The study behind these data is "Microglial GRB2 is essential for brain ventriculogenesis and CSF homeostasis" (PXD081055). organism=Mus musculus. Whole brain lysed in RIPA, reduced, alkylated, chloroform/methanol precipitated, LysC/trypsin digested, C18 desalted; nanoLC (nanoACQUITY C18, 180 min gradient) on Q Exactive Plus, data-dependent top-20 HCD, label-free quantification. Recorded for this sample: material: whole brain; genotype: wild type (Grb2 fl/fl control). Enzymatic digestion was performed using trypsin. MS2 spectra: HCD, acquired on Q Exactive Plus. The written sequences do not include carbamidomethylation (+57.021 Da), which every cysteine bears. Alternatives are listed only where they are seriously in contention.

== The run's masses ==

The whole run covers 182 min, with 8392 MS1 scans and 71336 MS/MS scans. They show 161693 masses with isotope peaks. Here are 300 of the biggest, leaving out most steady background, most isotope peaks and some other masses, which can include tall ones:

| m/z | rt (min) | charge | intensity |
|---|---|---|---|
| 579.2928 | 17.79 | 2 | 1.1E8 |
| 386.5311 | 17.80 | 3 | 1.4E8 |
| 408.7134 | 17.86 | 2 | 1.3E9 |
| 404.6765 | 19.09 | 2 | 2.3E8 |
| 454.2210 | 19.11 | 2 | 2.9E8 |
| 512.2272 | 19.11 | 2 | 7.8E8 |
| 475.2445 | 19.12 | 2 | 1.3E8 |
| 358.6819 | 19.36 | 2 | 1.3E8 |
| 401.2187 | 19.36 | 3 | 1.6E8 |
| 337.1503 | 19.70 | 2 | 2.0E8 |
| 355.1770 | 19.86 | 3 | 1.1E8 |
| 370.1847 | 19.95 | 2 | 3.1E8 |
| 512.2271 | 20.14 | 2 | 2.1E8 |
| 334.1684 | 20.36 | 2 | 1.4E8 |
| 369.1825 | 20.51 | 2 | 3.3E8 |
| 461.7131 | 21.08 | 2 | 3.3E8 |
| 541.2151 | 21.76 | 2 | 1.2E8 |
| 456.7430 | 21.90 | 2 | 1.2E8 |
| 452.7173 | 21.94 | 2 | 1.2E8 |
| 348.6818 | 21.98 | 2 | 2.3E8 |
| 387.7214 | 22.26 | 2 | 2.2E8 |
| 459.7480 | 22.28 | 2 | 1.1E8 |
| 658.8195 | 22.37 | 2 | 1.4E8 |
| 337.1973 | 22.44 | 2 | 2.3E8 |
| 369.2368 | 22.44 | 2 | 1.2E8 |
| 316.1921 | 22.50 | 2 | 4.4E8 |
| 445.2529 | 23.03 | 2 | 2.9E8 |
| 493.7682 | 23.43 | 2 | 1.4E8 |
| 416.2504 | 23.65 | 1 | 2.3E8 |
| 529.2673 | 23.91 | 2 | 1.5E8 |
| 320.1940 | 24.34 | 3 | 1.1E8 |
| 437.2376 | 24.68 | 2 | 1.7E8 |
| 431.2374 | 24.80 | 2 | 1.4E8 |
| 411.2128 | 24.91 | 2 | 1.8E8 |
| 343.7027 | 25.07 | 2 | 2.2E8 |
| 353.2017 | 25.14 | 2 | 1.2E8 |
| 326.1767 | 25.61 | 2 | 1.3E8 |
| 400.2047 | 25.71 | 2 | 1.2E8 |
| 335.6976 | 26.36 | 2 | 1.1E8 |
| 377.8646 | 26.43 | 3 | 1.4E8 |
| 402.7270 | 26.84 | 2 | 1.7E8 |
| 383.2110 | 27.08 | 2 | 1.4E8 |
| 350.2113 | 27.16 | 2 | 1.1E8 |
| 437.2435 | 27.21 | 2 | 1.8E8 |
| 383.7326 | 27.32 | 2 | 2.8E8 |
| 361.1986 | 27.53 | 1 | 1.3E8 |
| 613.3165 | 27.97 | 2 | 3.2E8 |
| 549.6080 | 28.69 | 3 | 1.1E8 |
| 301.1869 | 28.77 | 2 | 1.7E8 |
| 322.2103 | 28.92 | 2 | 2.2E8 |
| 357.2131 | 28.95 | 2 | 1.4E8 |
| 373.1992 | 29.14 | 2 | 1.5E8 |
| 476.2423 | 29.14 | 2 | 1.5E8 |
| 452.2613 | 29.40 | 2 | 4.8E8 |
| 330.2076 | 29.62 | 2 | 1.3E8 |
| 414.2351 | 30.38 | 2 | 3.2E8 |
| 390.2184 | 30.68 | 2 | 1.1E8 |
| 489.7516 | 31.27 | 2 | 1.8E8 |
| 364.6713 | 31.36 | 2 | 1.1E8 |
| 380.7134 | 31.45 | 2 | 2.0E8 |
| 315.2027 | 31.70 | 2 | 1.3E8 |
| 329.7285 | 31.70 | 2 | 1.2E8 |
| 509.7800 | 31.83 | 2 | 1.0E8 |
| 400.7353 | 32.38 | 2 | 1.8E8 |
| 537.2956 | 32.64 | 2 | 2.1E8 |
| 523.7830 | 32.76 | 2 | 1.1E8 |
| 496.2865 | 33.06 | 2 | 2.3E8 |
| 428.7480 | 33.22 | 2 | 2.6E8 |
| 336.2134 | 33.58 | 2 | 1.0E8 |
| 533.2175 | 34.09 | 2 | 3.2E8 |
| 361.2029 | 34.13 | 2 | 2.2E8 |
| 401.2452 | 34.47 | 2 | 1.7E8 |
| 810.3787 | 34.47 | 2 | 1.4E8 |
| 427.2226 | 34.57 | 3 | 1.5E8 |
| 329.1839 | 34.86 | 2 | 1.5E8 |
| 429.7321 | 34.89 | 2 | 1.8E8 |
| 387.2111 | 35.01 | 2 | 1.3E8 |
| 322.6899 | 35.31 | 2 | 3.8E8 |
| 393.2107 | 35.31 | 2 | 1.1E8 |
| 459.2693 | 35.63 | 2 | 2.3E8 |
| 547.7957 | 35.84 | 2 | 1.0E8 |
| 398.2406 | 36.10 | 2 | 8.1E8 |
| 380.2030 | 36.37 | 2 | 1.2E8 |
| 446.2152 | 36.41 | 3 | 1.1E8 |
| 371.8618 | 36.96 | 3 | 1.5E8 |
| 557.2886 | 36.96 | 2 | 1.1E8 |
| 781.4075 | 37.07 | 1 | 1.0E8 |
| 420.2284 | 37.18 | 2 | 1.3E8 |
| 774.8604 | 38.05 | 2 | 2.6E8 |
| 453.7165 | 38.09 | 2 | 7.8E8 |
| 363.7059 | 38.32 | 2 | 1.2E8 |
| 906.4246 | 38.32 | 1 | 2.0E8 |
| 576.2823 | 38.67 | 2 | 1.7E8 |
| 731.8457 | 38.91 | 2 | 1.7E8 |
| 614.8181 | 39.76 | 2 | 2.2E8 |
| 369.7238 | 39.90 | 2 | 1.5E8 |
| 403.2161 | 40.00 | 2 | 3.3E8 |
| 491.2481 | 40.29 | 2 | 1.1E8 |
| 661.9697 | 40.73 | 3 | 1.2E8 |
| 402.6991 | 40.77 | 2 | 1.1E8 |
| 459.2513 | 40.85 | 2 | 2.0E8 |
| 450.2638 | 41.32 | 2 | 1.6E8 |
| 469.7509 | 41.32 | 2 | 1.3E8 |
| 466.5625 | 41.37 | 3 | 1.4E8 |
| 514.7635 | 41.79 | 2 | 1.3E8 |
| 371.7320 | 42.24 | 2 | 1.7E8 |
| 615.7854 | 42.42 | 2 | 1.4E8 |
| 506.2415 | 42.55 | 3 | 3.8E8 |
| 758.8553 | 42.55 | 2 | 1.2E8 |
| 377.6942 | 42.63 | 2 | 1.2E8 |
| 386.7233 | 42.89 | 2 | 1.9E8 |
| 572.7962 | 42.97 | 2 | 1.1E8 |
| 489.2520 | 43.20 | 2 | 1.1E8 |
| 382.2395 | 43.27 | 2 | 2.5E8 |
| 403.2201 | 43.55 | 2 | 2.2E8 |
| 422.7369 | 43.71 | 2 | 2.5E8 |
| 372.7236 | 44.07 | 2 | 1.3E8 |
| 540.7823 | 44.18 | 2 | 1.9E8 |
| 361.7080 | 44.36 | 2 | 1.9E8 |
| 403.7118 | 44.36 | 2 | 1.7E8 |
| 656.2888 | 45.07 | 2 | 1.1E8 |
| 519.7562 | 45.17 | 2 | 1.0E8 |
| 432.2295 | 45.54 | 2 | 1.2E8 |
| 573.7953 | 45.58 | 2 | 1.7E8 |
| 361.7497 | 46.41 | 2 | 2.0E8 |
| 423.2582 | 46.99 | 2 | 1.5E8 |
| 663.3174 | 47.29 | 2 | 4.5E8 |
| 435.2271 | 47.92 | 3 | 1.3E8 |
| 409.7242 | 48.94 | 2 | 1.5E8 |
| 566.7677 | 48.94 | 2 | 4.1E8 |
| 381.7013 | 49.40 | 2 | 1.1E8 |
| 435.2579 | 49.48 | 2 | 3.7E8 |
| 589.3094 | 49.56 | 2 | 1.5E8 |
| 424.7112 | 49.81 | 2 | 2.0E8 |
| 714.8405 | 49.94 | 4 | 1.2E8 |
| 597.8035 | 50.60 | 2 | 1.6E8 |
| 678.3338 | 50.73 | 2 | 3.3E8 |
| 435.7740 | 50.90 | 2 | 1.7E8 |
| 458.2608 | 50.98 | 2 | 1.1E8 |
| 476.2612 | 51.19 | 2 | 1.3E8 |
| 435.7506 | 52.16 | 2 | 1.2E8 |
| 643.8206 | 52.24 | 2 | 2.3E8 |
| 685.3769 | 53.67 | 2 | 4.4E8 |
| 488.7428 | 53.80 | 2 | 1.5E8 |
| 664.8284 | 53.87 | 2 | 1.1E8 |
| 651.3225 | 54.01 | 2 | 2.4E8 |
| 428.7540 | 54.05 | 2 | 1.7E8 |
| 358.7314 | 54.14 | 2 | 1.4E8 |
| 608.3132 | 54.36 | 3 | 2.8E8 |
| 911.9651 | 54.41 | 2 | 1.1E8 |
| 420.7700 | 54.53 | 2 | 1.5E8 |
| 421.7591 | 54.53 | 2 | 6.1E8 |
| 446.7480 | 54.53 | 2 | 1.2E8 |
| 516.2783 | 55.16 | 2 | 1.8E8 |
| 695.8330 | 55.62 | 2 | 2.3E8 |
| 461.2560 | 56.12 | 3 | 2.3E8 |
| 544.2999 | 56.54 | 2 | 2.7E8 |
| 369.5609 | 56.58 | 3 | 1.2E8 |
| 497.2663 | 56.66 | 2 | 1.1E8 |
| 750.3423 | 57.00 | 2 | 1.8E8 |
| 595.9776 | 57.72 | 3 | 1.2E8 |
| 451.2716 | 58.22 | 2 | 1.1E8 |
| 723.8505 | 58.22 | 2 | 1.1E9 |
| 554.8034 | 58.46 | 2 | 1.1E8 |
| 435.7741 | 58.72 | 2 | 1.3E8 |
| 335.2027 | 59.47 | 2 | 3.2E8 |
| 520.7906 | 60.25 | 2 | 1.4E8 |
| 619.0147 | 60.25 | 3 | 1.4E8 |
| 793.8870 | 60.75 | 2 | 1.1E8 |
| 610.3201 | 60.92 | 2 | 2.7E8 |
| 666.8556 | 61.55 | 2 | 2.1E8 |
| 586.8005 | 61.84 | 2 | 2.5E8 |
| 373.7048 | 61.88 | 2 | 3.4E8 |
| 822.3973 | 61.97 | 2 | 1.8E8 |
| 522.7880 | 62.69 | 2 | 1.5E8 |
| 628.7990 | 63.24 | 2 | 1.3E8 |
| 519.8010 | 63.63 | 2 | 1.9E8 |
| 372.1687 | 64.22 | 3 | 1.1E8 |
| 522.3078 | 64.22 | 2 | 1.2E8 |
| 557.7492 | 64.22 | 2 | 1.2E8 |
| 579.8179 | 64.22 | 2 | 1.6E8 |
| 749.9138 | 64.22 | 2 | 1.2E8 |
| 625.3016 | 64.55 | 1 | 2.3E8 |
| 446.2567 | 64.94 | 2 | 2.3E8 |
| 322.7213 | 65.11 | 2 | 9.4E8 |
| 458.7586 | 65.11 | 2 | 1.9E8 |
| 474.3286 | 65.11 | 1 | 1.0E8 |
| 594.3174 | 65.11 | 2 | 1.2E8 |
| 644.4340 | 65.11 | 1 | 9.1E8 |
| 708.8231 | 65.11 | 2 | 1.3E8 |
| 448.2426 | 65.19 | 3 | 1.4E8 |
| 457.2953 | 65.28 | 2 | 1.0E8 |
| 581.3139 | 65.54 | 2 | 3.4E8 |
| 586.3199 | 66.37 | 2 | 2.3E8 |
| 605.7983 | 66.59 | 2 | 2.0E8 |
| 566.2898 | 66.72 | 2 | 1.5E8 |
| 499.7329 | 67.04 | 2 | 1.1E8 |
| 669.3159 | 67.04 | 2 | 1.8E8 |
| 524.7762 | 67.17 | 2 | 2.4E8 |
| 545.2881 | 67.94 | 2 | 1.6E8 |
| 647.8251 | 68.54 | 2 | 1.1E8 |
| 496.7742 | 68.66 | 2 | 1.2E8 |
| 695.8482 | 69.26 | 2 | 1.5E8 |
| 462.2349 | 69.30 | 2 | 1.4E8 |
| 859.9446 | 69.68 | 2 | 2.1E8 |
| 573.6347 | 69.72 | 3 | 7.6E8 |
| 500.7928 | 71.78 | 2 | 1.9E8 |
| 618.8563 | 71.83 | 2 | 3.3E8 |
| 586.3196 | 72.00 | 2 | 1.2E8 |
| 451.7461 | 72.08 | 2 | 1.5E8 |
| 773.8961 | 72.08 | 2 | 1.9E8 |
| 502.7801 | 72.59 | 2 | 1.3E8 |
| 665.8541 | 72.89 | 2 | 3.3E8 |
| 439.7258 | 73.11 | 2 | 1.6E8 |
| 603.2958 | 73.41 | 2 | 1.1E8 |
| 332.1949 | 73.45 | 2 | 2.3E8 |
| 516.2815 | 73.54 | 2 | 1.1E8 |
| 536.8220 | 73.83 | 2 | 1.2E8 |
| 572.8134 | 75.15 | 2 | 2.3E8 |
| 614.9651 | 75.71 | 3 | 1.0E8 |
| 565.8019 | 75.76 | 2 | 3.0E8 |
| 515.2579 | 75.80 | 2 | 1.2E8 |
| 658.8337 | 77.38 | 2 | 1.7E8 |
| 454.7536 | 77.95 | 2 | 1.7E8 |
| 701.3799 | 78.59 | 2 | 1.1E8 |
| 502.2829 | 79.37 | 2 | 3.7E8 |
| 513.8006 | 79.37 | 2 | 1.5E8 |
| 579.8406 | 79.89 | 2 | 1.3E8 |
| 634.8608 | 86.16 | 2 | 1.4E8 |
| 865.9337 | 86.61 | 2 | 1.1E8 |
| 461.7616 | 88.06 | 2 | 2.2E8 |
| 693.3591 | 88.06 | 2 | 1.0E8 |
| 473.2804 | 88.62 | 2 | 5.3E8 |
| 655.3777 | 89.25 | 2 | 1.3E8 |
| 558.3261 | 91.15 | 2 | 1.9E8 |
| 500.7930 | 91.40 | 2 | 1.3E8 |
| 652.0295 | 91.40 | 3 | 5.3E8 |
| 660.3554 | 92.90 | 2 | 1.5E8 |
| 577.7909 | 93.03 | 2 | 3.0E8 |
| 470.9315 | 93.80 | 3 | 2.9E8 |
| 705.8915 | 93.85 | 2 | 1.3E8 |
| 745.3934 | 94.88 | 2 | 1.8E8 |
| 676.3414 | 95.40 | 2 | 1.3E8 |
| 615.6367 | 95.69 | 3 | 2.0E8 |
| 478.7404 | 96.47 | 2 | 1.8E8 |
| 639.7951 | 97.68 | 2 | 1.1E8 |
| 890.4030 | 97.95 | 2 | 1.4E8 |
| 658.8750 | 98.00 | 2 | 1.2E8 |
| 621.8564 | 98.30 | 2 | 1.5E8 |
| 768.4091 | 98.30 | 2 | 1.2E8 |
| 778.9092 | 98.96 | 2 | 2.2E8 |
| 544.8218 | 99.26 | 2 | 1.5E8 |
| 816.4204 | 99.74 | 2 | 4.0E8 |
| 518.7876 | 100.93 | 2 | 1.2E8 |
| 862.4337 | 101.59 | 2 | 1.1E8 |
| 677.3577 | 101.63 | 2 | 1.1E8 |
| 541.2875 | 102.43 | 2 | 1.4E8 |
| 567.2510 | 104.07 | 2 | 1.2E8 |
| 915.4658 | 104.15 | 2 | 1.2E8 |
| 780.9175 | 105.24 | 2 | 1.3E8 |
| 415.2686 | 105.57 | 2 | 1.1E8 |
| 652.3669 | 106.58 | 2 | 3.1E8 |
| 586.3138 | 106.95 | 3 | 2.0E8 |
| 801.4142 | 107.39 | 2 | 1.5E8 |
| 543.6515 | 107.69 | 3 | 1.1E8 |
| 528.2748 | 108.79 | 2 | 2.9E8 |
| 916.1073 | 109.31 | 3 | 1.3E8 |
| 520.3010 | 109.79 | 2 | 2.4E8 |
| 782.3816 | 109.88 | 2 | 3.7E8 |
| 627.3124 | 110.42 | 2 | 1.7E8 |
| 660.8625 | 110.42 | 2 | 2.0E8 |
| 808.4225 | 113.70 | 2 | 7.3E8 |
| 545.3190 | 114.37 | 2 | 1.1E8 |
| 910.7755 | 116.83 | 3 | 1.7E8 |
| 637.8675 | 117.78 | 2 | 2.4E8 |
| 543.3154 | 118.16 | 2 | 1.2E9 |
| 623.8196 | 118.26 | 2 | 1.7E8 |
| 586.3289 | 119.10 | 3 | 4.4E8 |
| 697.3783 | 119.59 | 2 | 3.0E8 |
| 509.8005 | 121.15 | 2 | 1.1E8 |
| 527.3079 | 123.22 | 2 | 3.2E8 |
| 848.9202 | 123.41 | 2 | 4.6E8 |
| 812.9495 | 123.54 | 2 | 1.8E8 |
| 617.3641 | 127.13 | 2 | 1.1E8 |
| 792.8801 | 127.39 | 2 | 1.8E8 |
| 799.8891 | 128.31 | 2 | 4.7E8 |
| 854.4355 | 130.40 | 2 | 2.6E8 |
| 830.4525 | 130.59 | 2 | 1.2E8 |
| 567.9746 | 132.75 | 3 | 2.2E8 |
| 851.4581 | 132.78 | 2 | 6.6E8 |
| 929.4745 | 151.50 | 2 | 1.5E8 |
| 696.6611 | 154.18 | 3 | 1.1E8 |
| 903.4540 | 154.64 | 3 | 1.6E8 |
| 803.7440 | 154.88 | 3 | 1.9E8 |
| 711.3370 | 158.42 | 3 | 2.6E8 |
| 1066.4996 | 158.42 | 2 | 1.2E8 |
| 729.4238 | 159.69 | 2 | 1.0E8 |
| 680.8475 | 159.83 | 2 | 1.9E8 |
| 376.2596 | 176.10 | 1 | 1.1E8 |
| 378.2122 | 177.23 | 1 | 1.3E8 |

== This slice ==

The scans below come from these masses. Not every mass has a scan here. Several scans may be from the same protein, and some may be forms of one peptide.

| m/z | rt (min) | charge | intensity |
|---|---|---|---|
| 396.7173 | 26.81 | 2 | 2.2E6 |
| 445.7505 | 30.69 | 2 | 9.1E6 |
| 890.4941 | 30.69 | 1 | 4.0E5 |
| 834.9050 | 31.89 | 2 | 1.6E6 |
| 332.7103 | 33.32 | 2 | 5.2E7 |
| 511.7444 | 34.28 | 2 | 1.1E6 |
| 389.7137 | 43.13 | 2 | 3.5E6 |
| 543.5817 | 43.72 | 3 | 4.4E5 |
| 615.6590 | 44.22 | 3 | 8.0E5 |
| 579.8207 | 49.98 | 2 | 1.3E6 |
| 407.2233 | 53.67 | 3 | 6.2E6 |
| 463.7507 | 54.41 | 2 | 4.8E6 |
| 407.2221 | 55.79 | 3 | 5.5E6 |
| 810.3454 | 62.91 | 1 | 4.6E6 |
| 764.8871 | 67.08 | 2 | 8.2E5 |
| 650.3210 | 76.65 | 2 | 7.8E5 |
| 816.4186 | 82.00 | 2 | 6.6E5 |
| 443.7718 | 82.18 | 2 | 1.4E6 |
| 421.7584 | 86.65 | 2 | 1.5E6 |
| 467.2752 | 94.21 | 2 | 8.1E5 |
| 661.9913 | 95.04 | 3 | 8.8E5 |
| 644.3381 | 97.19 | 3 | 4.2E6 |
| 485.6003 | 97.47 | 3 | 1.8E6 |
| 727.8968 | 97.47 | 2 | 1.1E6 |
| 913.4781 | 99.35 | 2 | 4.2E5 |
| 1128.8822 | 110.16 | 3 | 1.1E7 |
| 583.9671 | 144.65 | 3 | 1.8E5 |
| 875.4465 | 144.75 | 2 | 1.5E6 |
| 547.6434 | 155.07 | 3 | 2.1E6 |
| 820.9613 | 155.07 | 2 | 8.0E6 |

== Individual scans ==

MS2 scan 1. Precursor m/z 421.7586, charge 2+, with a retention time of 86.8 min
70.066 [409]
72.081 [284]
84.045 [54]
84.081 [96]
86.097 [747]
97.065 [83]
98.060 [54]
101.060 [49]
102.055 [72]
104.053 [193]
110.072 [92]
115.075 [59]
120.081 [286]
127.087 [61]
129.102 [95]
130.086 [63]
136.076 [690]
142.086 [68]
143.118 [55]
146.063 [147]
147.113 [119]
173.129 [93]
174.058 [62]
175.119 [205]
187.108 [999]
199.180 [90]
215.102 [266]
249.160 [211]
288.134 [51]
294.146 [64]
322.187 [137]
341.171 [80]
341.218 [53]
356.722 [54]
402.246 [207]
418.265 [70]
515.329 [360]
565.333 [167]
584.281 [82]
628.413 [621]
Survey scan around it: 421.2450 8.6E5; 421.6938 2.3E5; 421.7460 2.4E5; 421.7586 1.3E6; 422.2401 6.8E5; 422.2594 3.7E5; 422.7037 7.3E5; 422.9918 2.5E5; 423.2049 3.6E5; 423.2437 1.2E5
Match: DVLLNLR
Reliability: 90%
From: Wolframin (Wfs1, P56695)
Peak identities:
mz,ion
187.11,a(2)
86.10,imm. L/I
628.41,y(5)
515.33,y(4)
72.08,imm. V
215.10,b(2)
402.25,y(3)
175.12,y(1)
341.22,internal LLN

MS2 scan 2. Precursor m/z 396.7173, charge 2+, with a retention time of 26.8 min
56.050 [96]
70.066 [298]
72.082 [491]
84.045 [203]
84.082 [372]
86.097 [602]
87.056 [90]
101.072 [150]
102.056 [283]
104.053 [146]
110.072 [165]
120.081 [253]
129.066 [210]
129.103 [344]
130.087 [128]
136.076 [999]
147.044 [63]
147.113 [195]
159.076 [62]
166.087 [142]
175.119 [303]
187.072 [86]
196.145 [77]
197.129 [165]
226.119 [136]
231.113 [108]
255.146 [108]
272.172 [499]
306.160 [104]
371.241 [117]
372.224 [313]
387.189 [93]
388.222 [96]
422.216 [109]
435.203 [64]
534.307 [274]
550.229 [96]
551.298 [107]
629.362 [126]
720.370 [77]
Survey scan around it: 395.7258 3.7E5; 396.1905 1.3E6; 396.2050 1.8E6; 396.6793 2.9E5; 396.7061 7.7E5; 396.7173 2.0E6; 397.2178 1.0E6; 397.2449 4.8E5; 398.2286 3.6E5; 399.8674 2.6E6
Match: YGSLPQK
Reliability: 55%
From: Myelin basic protein (Mbp, P04370), if the peptide is right
Peak identities:
mz,ion
136.08,imm. Y
86.10,imm. L/I
84.08,imm. K-NH3
129.10,y(1)-H2O
372.22,y(3)
70.07,imm. P
84.05,imm. Q-NH3
147.11,y(1)
101.07,imm. Q
130.09,y(1)-NH3
629.36,y(6)

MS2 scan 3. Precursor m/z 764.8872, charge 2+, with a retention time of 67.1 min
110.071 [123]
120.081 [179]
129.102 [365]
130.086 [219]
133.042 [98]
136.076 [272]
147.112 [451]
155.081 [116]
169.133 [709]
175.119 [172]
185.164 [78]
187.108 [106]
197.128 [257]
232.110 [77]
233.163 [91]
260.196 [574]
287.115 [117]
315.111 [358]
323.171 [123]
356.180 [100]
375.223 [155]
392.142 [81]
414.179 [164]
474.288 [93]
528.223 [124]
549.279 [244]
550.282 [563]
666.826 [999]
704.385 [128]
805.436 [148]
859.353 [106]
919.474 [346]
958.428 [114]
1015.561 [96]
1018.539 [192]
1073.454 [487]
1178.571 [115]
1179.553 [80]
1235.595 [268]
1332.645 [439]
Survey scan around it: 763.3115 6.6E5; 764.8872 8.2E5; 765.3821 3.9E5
Match: PVPGCVNTTEVDIK
Reliability: 99%
From: Regulator of G-protein signaling 7 (Rgs7, O54829)
Peak identities:
mz,ion
666.83,y(12) 2+
169.13,a(2)
260.20,y(2)
147.11,y(1)
1332.65,y(12)
129.10,y(1)-H2O
315.11,internal PGC
919.47,y(8)
1235.60,y(11)
197.13,b(2)
130.09,y(1)-NH3
1018.54,y(9)
414.18,internal VPGC
375.22,y(3)
805.44,y(7)
704.39,y(6)
528.22,internal PGCVN
155.08,internal PG
1178.57,y(10)
133.04,imm. C(cam)
474.29,y(4)

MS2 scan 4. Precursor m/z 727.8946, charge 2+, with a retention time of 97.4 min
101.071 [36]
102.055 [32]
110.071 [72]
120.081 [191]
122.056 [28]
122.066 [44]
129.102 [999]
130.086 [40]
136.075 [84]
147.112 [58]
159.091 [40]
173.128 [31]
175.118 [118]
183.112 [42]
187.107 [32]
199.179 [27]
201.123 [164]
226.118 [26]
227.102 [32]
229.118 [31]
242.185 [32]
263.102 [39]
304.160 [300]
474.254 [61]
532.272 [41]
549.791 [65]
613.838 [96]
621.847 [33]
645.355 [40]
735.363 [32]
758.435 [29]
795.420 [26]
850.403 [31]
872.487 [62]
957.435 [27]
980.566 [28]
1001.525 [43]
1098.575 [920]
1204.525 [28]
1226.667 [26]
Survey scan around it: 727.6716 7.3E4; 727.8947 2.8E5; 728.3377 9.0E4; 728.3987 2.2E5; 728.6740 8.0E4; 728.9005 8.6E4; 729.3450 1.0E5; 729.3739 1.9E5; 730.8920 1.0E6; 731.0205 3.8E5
Match: DLKPENLLLDER
Reliability: 95%
From: Serine/threonine-protein kinase BRSK2 (Brsk2, Q69Z98) (or a close relative)
Peak identities:
mz,ion
1098.58,y(9)
304.16,y(2)
201.12,a(2)
175.12,y(1)
613.84,y(10) 2+
549.79,y(9) 2+
872.49,y(7)
1001.53,y(8)
532.27,y(4)
645.36,y(5)
227.10,internal PE
242.19,internal LK
102.06,imm. E
229.12,b(2)
758.44,y(6)
1226.67,y(10)

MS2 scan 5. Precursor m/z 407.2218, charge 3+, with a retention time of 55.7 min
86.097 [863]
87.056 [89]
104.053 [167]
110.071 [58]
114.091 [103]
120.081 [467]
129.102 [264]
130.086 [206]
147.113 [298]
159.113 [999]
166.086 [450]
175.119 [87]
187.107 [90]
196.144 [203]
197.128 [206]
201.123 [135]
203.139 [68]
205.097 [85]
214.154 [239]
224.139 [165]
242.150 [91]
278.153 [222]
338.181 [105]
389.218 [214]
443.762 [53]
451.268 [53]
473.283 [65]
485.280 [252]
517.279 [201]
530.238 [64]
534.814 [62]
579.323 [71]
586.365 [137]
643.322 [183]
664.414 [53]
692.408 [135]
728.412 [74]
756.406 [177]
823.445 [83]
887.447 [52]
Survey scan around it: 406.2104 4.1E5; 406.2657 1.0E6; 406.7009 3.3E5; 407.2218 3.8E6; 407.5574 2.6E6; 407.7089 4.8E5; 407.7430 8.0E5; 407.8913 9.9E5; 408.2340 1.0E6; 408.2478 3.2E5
Match: SVM(+15.99)RPELIMK
Reliability: 65%
From: V-type proton ATPase 16 kDa proteolipid subunit c (Atp6v0c, P63082), if the peptide is right
Peak identities:
mz,ion
159.11,a(2)
86.10,imm. L/I
147.11,y(1)
129.10,y(1)-H2O
485.28,y(8)-CH4SO 2+
278.15,y(2)
130.09,y(1)-NH3
517.28,y(8) 2+
104.05,imm. M
187.11,b(2)
530.24,internal M(+15.99)RPE
443.76,y(7) 2+

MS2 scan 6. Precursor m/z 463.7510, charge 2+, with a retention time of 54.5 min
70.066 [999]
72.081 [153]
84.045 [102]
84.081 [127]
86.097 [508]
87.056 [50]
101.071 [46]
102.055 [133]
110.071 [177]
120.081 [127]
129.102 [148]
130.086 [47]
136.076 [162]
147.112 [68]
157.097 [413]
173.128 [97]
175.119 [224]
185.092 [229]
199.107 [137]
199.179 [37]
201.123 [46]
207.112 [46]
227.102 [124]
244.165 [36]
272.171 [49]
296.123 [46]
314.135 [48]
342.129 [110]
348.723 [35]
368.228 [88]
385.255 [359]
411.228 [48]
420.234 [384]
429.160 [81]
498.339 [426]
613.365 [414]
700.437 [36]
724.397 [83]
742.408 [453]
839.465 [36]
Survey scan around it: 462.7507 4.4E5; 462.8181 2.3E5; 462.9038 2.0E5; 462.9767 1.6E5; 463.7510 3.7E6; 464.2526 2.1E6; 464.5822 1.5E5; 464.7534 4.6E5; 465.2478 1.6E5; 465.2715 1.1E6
Match: SPEDLPLR
Reliability: 99%
From: Wolframin (Wfs1, P56695)
Peak identities:
mz,ion
70.07,imm. P
86.10,imm. L/I
742.41,y(6)
498.34,y(4)
613.37,y(5)
157.10,a(2)
420.23,y(7) 2+
385.26,y(3)
185.09,b(2)
175.12,y(1)
199.11,internal PE-CO
102.06,imm. E
227.10,internal PE
342.13,internal PED
84.05,imm. E-H2O
368.23,y(3)-NH3
724.40,y(6)-H2O
429.16,b(4)
411.23,y(7)-H2O 2+
314.14,b(3)
296.12,b(3)-H2O
839.47,y(7)

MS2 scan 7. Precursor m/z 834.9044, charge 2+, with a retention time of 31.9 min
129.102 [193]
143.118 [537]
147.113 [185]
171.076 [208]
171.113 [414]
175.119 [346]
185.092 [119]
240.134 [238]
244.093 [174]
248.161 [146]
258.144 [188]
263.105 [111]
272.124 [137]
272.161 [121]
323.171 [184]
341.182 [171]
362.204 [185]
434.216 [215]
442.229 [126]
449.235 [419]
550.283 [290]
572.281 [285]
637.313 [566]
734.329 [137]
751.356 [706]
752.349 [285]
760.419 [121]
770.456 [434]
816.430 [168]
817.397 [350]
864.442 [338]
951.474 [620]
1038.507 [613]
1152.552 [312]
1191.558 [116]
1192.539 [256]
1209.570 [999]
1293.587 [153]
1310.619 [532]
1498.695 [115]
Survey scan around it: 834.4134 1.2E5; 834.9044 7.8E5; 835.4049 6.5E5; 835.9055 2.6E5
Match: GLSTTGNSSLNSTSNTK
Reliability: 99%
From: Zinc finger RNA-binding protein (Zfr, O88532)
Peak identities:
mz,ion
1209.57,y(12)
751.36,y(7)
951.47,y(9)
1038.51,y(10)
637.31,y(6)
143.12,a(2)
1310.62,y(13)
449.24,y(4)
171.11,b(2)
864.44,y(8)
1152.55,y(11)
550.28,y(5)
1192.54,y(12)-NH3
240.13,b(3)-H2O
129.10,y(1)-H2O
258.14,b(3)
362.20,y(3)
147.11,y(1)
341.18,b(4)-H2O
1293.59,y(13)-NH3
248.16,y(2)
734.33,y(7)-NH3
442.23,b(5)-H2O
1191.56,y(12)-H2O
1498.70,y(15)

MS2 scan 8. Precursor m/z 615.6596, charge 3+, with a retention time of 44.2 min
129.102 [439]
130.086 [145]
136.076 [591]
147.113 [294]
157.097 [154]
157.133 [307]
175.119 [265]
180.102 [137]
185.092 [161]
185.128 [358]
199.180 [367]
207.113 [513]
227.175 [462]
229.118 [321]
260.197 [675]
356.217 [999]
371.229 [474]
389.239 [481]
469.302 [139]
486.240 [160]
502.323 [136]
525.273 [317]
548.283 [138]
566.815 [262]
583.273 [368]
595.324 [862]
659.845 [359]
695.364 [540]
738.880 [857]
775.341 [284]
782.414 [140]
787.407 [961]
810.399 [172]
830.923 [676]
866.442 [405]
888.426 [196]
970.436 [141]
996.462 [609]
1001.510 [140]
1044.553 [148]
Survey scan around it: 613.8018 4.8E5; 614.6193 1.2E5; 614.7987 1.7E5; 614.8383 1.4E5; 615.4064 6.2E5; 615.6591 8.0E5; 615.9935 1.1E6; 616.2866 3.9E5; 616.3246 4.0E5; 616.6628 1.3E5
Match: LASPSAEGPPRPSPGTAPR
Reliability: 99%
From: Target of Myb1 membrane trafficking protein (Tom1, O88746)
Peak identities:
mz,ion
787.41,b(17) 2+
595.32,y(12) 2+
738.88,y(15) 2+
830.92,y(17) 2+
695.36,y(14) 2+
866.44,y(18) 2+
659.85,y(13) 2+
185.13,b(2)
525.27,y(16) 3+
157.13,a(2)
175.12,y(1)
566.82,y(11) 2+
810.40,b(9)
185.09,internal SP
157.10,internal SP-CO
782.41,y(8)

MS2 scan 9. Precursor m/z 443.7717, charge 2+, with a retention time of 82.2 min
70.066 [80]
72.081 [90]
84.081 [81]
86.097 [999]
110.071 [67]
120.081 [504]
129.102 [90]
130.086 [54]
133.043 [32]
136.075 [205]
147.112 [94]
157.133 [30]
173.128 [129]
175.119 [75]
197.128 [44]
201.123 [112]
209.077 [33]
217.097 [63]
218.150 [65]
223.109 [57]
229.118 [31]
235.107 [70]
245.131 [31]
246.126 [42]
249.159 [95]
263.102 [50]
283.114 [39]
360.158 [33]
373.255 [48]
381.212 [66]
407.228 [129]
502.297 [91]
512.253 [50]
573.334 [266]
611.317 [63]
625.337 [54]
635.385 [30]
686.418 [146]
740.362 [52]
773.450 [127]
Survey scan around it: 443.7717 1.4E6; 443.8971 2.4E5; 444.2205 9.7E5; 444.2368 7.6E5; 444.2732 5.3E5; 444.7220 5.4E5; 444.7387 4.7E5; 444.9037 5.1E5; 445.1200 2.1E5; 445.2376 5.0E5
Match: LSIAEVVR
Reliability: 99%
From: Cyclin-G-associated kinase (Gak, Q99KY4)
Peak identities:
mz,ion
86.10,imm. L/I
573.33,y(5)
686.42,y(6)
173.13,a(2)
773.45,y(7)
201.12,b(2)
502.30,y(4)
72.08,imm. V
175.12,y(1)
373.26,y(3)
229.12,internal EV

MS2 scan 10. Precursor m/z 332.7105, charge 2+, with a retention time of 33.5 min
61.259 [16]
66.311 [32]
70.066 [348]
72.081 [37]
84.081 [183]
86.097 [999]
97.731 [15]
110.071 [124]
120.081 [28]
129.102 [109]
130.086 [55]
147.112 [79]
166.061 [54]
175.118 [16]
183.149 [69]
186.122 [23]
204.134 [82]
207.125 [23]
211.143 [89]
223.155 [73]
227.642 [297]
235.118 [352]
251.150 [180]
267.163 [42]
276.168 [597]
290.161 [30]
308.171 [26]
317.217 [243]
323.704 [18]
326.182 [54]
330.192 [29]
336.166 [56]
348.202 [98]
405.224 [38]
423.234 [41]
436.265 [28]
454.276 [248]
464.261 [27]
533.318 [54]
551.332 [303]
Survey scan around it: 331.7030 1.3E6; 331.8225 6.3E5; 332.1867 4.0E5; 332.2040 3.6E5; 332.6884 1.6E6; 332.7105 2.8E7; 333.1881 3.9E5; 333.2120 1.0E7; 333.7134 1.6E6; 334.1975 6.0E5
Match: unidentified

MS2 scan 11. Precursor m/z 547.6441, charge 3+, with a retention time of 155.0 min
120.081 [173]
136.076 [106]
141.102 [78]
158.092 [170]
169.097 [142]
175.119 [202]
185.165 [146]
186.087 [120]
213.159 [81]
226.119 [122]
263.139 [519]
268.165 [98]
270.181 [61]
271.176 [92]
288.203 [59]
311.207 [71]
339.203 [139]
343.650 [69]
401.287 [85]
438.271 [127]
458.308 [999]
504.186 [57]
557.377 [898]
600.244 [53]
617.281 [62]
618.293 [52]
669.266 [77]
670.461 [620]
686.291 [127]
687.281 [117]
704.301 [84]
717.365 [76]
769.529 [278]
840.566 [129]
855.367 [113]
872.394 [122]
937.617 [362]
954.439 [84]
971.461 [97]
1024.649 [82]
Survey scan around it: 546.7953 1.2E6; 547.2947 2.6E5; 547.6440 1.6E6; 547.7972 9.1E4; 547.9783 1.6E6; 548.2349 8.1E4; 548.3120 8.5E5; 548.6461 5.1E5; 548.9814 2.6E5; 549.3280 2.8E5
Match: NAGTCLSPAVIVGLLR
Reliability: 99%
From: D-3-phosphoglycerate dehydrogenase (Phgdh, Q61753)
Peak identities:
mz,ion
458.31,y(4)
557.38,y(5)
670.46,y(6)
937.62,y(9)
769.53,y(7)
175.12,y(1)
158.09,a(2)
185.17,internal VI-CO
169.10,internal PA
840.57,y(8)
686.29,b(7)-H2O
872.39,b(9)
186.09,b(2)
687.28,b(7)-NH3
855.37,b(9)-NH3
268.17,internal PAV
971.46,b(10)
271.18,y(2)-NH3
401.29,y(3)
704.30,b(7)
954.44,b(10)-NH3
1024.65,y(10)
213.16,internal VI
141.10,internal PA-CO
270.18,internal IVG
288.20,y(2)
504.19,b(5)
600.24,b(6)-NH3

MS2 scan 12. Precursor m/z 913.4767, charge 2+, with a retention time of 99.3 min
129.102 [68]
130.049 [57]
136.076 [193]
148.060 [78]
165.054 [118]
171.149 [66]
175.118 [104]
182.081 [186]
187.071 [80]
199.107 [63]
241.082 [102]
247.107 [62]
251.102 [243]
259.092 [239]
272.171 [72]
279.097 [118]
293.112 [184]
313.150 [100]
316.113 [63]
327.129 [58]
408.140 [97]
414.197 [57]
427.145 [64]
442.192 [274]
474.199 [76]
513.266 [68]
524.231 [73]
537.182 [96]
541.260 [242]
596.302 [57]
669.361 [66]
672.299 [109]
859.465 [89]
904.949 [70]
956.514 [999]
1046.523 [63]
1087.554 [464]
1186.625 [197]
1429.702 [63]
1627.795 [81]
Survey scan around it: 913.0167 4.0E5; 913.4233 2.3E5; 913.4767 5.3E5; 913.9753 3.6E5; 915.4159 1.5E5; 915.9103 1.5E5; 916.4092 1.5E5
Match: VVPTNEVMPGGETLNLR
Reliability: 90%
From: Intermembrane lipid transfer protein VPS13A (Vps13a, Q5H8C4)
Peak identities:
mz,ion
956.51,y(9)
1087.55,y(10)
442.19,internal PTNE
541.26,internal PTNEV
1186.63,y(11)
672.30,internal PTNEVM
175.12,y(1)
313.15,internal PTN
859.47,y(8)
1627.80,y(15)
474.20,internal NEVM
171.15,a(2)
1429.70,y(13)

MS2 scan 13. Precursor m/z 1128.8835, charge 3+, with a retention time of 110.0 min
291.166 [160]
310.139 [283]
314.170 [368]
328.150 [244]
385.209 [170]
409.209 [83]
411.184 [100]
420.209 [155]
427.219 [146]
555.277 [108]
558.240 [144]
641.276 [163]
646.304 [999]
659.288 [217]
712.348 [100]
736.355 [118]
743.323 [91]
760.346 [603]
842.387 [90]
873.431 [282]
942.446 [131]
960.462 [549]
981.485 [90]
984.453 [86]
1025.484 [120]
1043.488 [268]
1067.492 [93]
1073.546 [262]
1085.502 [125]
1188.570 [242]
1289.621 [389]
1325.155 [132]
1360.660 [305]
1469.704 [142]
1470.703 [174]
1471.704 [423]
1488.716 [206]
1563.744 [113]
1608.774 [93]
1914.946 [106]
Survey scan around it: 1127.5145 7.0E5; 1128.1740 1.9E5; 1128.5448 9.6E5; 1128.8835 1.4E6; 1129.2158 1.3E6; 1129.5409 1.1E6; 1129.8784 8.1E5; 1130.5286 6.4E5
Match: none found

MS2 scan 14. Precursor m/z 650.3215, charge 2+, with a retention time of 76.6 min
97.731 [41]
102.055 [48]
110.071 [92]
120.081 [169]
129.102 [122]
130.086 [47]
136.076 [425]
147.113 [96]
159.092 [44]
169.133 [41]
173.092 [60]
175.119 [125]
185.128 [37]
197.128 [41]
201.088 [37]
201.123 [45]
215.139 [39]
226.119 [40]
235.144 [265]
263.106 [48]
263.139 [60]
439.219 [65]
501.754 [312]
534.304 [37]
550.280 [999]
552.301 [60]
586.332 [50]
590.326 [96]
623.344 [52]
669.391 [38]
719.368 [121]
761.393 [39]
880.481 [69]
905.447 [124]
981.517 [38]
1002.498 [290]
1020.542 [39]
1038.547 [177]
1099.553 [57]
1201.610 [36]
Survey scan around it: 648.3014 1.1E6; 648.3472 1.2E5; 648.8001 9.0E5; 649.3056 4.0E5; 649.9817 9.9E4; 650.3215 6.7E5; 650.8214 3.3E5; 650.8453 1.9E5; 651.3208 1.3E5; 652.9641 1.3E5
Match: EAPPWENTSLR
Reliability: 99%
From: Cyclin-G-associated kinase (Gak, Q99KY4)
Peak identities:
mz,ion
550.28,y(9) 2+
501.75,y(8) 2+
1002.50,y(8)
175.12,y(1)
905.45,y(7)
719.37,y(6)
590.33,y(5)
173.09,a(2)
1099.55,y(9)
102.06,a(1)
201.12,internal SL
159.09,imm. W
201.09,b(2)

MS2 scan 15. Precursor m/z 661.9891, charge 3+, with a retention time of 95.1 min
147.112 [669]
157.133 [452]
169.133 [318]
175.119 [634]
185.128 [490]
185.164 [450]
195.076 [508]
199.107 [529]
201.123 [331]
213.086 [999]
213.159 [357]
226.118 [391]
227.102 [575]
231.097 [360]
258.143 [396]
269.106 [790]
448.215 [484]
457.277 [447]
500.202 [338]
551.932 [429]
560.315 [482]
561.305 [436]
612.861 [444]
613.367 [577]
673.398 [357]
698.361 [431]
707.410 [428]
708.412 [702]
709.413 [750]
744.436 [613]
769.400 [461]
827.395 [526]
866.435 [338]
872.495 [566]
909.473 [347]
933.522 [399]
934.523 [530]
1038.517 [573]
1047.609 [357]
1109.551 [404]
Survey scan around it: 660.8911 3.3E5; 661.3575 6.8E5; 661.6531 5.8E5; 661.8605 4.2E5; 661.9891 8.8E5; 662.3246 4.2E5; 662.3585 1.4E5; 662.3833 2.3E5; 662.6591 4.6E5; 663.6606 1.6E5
Match: ETVPEENTSNIAHLWDK with an M+1 precursor
Reliability: 90%
From: Intermembrane lipid transfer protein VPS13A (Vps13a, Q5H8C4)
Peak identities:
mz,ion
213.09,b(2)-H2O
147.11,y(1)
827.40,y(14) 2+
448.22,y(3)
769.40,y(6)
561.31,y(4)
698.36,y(5)
551.93,y(14) 3+
231.10,b(2)
Probable second peptide in the scan: MHTTFEHDIQALGTQVR (3+), giving y(1) 175.12, b(2) 269.11, y(5) 560.32, y(6) 673.40, y(7) 744.44, y(8) 872.50

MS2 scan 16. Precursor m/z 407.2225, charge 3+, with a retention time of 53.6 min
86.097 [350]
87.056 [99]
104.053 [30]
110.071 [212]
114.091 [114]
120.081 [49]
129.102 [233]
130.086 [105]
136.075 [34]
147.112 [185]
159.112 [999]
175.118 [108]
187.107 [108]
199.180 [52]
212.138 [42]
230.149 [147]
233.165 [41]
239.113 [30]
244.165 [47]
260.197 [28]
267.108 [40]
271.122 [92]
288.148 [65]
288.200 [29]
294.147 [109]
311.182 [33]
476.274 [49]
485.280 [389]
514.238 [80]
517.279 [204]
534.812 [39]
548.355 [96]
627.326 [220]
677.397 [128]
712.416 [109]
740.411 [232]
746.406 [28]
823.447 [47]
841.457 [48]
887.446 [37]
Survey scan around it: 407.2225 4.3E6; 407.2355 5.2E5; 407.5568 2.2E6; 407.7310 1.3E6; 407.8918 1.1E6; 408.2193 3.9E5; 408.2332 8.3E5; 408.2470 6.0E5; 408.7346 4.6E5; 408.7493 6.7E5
Match: SVMRPELIM(+15.99)K
Reliability: 70%
From: V-type proton ATPase 16 kDa proteolipid subunit c (Atp6v0c, P63082), if the peptide is right
Peak identities:
mz,ion
159.11,a(2)
485.28,y(8)-CH4SO 2+
86.10,imm. L/I
129.10,y(1)-H2O
517.28,y(8) 2+
147.11,y(1)
230.15,y(2)-CH4SO
294.15,y(2)
187.11,b(2)
130.09,y(1)-NH3
288.15,internal MR
104.05,imm. M
746.41,y(6)

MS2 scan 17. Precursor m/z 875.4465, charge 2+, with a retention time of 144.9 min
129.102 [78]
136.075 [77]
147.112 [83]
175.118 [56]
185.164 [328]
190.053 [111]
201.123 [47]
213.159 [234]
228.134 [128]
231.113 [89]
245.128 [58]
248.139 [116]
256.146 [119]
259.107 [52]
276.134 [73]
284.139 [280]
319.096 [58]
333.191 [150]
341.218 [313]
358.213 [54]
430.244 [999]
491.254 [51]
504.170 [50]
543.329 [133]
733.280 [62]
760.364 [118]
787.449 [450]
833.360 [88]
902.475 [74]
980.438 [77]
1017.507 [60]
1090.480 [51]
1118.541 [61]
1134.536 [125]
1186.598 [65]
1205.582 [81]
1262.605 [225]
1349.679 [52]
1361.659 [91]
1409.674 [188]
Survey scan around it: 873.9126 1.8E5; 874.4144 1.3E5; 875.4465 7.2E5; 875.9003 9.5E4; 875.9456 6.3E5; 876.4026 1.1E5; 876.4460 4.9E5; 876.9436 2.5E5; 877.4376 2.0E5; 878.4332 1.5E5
Match: IVQFGSTDDPFLPWK
Reliability: 99%
From: Serine hydrolase RBBP9 (Rbbp9, O88851)
Peak identities:
mz,ion
430.24,y(3)
787.45,y(6)
185.16,a(2)
341.22,b(3)
284.14,internal PW
213.16,b(2)
1262.61,y(11)
1409.67,y(12)
333.19,y(2)
543.33,y(4)
228.13,internal VQ
256.15,internal PW-CO
760.36,y(13)-H2O 2+
248.14,internal QF-CO
147.11,y(1)
1205.58,y(10)
129.10,y(1)-H2O
902.48,y(7)
276.13,internal QF
1118.54,y(9)
1017.51,y(8)
245.13,internal PF
358.21,internal PFL

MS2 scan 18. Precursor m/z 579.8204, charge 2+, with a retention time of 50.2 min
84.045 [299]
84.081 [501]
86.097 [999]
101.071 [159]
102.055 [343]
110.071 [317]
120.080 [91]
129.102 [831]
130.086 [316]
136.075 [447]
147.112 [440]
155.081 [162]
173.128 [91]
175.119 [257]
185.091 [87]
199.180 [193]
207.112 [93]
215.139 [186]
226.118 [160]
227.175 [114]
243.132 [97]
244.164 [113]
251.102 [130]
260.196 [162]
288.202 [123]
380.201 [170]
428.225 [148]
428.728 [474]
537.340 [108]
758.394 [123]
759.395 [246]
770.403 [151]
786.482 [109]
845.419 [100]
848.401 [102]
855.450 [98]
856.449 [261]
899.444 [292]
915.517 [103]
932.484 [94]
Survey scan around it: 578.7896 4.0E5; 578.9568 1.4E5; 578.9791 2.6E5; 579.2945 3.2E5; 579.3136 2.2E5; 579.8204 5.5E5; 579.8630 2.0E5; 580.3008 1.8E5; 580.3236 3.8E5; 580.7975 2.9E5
Match: DKELEGLQVK
Reliability: 65%
Also possible: LREEIEELK - 10%
From: Alpha-taxilin (Txlna, Q6PAM1), if the peptide is right
Peak identities, assuming the first:
mz,ion
86.10,imm. L/I
129.10,y(1)-H2O
84.08,imm. K-NH3
147.11,y(1)
102.06,imm. E
130.09,y(1)-NH3
84.05,imm. E-H2O
226.12,b(2)-H2O
101.07,imm. Q
786.48,y(7)
915.52,y(8)

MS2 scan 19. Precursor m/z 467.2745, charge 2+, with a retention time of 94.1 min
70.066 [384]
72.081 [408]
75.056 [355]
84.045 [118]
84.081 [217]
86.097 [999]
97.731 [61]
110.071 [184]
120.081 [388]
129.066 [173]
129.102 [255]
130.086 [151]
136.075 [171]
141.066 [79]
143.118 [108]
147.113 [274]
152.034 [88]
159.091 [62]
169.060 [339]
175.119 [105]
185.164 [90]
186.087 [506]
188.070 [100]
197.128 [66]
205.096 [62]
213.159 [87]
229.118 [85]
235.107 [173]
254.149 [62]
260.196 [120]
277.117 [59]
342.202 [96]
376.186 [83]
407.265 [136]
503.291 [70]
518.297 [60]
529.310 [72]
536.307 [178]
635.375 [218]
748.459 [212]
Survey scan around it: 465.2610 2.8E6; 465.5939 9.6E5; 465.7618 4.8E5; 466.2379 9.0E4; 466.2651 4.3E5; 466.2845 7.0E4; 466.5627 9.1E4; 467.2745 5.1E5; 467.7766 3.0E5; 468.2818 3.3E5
Match: GQLVEFLK
Reliability: 99%
From: Cyclin-G-associated kinase (Gak, Q99KY4)
Peak identities:
mz,ion
86.10,imm. L/I
186.09,b(2)
72.08,imm. V
120.08,imm. F
169.06,b(2)-NH3
147.11,y(1)
129.10,y(1)-H2O
635.38,y(5)
84.08,imm. K-NH3
748.46,y(6)
536.31,y(4)
130.09,y(1)-NH3
407.27,y(3)
260.20,y(2)
84.05,imm. E-H2O
342.20,internal LVE
185.16,internal LV-CO
213.16,internal LV
229.12,internal VE
376.19,internal VEF
518.30,y(4)-H2O
277.12,internal EF

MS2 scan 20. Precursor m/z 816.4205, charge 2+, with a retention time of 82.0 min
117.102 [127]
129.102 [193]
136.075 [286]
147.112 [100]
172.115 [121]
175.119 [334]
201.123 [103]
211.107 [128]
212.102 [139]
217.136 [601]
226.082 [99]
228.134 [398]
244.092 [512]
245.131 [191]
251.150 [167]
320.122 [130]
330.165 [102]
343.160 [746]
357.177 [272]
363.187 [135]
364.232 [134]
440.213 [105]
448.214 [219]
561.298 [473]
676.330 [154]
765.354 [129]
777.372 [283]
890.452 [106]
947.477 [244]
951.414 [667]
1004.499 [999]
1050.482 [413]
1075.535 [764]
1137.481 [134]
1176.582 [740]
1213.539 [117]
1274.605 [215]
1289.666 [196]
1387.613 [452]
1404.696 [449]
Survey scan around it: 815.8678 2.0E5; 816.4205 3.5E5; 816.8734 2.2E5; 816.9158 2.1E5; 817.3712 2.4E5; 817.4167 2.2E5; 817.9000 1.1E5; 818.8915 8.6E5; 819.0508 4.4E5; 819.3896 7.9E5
Match: VQDLTAGGITDIGSER
Reliability: 90%
From: Alpha-taxilin (Txlna, Q6PAM1)
Peak identities:
mz,ion
1004.50,y(10)
1075.54,y(11)
343.16,b(3)
1176.58,y(12)
244.09,internal QD
561.30,y(5)
1404.70,y(14)
228.13,b(2)
175.12,y(1)
777.37,y(7)
357.18,internal QDL
947.48,y(9)
448.21,y(4)
1289.67,y(13)
676.33,y(6)
211.11,b(2)-NH3
890.45,y(8)
330.17,internal DLT

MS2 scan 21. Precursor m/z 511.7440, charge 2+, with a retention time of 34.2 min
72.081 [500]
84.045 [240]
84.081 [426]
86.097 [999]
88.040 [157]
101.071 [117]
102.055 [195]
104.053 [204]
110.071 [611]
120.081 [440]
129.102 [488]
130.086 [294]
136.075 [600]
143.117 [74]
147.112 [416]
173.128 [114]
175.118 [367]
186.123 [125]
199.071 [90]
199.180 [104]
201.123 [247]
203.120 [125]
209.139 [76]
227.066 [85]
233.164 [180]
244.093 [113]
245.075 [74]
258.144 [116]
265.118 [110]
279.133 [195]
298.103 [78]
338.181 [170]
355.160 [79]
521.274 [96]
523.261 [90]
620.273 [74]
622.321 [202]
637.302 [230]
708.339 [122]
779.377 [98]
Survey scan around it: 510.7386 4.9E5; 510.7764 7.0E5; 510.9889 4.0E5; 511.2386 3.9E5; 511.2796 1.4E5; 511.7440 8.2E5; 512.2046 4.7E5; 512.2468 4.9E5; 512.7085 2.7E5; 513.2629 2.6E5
Match: EGDVTSGMVK
Reliability: 75%
From: Zinc finger RNA-binding protein (Zfr, O88532), if the peptide is right
Peak identities:
mz,ion
72.08,imm. V
129.10,y(1)-H2O
84.08,imm. K-NH3
147.11,y(1)
130.09,y(1)-NH3
84.05,imm. E-H2O
104.05,imm. M
622.32,y(6)
102.06,a(1)
88.04,imm. D
521.27,y(5)

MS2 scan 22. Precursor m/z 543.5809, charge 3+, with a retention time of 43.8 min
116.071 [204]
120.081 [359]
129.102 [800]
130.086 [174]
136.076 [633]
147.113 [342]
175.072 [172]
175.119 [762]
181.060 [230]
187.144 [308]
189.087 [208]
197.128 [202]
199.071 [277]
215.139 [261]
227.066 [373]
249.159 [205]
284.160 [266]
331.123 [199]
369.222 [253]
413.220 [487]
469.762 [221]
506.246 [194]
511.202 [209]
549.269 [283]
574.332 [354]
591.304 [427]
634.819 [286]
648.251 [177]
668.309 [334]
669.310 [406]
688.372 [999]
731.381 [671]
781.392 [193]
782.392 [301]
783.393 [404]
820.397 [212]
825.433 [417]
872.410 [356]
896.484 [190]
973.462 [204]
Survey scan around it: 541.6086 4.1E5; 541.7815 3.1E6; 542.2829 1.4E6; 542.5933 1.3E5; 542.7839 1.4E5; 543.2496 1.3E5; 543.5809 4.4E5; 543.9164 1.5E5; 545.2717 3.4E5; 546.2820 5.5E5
Match: EDDSGADLHNATNLR with an M+1 precursor
Reliability: 99%
From: Uncharacterized protein KIAA0930 homolog (Q3UE31)
Peak identities:
mz,ion
688.37,y(6)
175.12,y(1)
413.22,y(7) 2+
591.30,y(11) 2+
825.43,y(7)
227.07,b(2)-H2O
574.33,y(5)
634.82,y(12) 2+
469.76,y(8) 2+
331.12,internal DSGA

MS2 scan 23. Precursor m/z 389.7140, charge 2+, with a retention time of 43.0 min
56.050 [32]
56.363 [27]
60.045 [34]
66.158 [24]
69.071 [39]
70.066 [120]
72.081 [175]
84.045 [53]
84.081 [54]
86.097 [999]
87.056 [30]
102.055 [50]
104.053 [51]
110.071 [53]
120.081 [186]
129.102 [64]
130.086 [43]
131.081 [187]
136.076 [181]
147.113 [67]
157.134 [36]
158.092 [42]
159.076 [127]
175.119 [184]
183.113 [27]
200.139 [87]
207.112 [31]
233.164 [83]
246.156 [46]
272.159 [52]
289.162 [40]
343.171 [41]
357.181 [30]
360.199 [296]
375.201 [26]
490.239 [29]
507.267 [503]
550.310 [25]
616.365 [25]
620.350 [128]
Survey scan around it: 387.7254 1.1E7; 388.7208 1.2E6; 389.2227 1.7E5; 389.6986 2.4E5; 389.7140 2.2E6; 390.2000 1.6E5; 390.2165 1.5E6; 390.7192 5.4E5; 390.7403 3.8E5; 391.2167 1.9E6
Match: SALGFGAR
Reliability: 80%
Also possible: SALFGGAR - 5%
From: Copine-7 (Cpne7, Q0VE82), if the peptide is right
Peak identities, assuming the first:
mz,ion
86.10,imm. L/I
507.27,y(5)
131.08,a(2)
120.08,imm. F
175.12,y(1)
620.35,y(6)
159.08,b(2)
272.16,b(3)
246.16,y(2)
158.09,y(1)-NH3
60.05,a(1)
490.24,y(5)-NH3
375.20,internal LGFG

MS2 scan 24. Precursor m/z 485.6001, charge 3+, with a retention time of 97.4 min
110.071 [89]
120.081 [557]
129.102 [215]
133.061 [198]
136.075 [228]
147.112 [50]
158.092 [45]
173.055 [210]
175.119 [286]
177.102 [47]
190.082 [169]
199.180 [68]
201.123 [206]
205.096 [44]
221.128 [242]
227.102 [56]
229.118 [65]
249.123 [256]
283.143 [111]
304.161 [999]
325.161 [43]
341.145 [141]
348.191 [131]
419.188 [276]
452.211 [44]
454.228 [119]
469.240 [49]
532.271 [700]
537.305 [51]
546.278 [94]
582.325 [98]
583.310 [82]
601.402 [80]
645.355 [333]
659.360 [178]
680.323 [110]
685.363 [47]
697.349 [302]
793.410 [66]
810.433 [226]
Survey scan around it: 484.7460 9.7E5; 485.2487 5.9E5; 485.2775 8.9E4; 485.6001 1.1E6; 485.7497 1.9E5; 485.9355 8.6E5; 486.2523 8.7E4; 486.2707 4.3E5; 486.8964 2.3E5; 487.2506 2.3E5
Same neutral mass as scan 4, at another charge and at about the same time. Recurring here: scan 4's b(2), y(1), y(2), y(4) and y(5).
Match: DLKPENLLLDER
Reliability: 95%
From: Serine/threonine-protein kinase BRSK2 (Brsk2, Q69Z98) (or a close relative)
Peak identities:
mz,ion
304.16,y(2)
532.27,y(4)
645.36,y(5)
697.35,b(6)
175.12,y(1)
419.19,y(3)
810.43,b(7)
201.12,a(2)
341.15,internal PEN
454.23,internal PENL
680.32,b(6)-NH3
583.31,b(5)
793.41,b(7)-NH3
229.12,b(2)
227.10,internal PE
469.24,internal KPEN
158.09,y(1)-NH3

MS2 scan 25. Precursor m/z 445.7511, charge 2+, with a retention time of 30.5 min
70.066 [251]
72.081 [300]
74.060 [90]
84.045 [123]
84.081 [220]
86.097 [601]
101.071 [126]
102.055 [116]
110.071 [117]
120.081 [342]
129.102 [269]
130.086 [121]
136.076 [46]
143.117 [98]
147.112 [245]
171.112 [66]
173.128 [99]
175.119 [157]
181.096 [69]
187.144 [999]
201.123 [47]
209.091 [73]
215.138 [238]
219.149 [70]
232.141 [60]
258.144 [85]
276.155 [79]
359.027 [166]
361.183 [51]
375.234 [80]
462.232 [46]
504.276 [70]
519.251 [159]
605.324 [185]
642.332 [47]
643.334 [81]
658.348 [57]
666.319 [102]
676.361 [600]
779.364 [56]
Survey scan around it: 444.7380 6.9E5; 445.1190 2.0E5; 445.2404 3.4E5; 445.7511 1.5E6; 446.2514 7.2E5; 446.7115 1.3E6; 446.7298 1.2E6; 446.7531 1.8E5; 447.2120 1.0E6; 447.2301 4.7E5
Match: TIKSQGEK
Reliability: 90%
From: Coiled-coil domain containing 168 (Ccdc168, A0A571BEV2)
Peak identities:
mz,ion
187.14,a(2)
86.10,imm. L/I
676.36,y(6)
129.10,y(1)-H2O
147.11,y(1)
215.14,b(2)
84.08,imm. K-NH3
101.07,imm. Q
84.05,imm. E-H2O
130.09,y(1)-NH3
102.06,imm. E
74.06,a(1)
258.14,y(2)-H2O
276.16,y(2)
658.35,y(6)-H2O

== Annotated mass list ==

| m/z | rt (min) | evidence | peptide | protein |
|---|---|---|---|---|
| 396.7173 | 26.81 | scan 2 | YGSLPQK (uncertain) | Mbp, if the peptide is right |
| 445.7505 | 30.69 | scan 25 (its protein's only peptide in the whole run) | TIKSQGEK | Ccdc168 (rests on one peptide) |
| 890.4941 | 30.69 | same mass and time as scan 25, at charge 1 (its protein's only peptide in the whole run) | TIKSQGEK | Ccdc168 (rests on one peptide) |
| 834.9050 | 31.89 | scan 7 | GLSTTGNSSLNSTSNTK | Zfr |
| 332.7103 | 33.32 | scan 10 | no label | - |
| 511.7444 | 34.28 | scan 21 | EGDVTSGMVK (uncertain) | Zfr, if the peptide is right |
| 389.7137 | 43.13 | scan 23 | SALGFGAR (uncertain) | Cpne7, if the peptide is right |
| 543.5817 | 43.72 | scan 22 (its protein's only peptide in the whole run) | EDDSGADLHNATNLR with an M+1 precursor | Uncharacterized protein KIAA0930 homolog (Q3UE31) (rests on one peptide) |
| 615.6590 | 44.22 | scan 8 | LASPSAEGPPRPSPGTAPR | Tom1 |
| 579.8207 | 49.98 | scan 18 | DKELEGLQVK (uncertain) | Txlna, if the peptide is right |
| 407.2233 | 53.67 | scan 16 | SVMRPELIM(+15.99)K (uncertain) | Atp6v0c, if the peptide is right |
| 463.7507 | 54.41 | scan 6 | SPEDLPLR | Wfs1 |
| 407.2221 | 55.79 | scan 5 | SVM(+15.99)RPELIMK (uncertain) | Atp6v0c, if the peptide is right |
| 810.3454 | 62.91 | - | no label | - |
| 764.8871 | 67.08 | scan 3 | PVPGCVNTTEVDIK | Rgs7 |
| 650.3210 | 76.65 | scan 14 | EAPPWENTSLR | Gak |
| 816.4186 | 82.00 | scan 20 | VQDLTAGGITDIGSER | Txlna |
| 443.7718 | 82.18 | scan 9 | LSIAEVVR | Gak |
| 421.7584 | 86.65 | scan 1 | DVLLNLR | Wfs1 |
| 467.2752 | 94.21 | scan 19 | GQLVEFLK | Gak |
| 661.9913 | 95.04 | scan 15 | ETVPEENTSNIAHLWDK with an M+1 precursor | Vps13a |
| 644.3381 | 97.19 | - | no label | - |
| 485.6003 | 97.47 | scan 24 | DLKPENLLLDER | Brsk2 (or a close relative) |
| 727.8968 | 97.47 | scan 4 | DLKPENLLLDER | Brsk2 (or a close relative) |
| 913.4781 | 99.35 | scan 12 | VVPTNEVMPGGETLNLR | Vps13a |
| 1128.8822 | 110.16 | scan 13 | no label | - |
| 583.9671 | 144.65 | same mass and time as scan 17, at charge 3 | IVQFGSTDDPFLPWK | Rbbp9 |
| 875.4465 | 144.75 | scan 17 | IVQFGSTDDPFLPWK | Rbbp9 |
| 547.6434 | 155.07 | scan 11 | NAGTCLSPAVIVGLLR | Phgdh |
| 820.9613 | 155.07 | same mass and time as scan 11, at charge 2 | NAGTCLSPAVIVGLLR | Phgdh |

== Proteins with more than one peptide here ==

- Scans 1 and 6: 2 peptides of Wolframin (Wfs1, P56695). These scans cover residues 280-287 and 812-818 of its 890 residues.
- Scans 9, 14 and 19: 3 peptides of Cyclin-G-associated kinase (Gak, Q99KY4). These scans cover residues 128-135, 304-311 and 716-726 of its 1305 residues.
- Scans 12 and 15: 2 peptides of Intermembrane lipid transfer protein VPS13A (Vps13a, Q5H8C4). These scans cover residues 1666-1682 and 1702-1718 of its 3166 residues.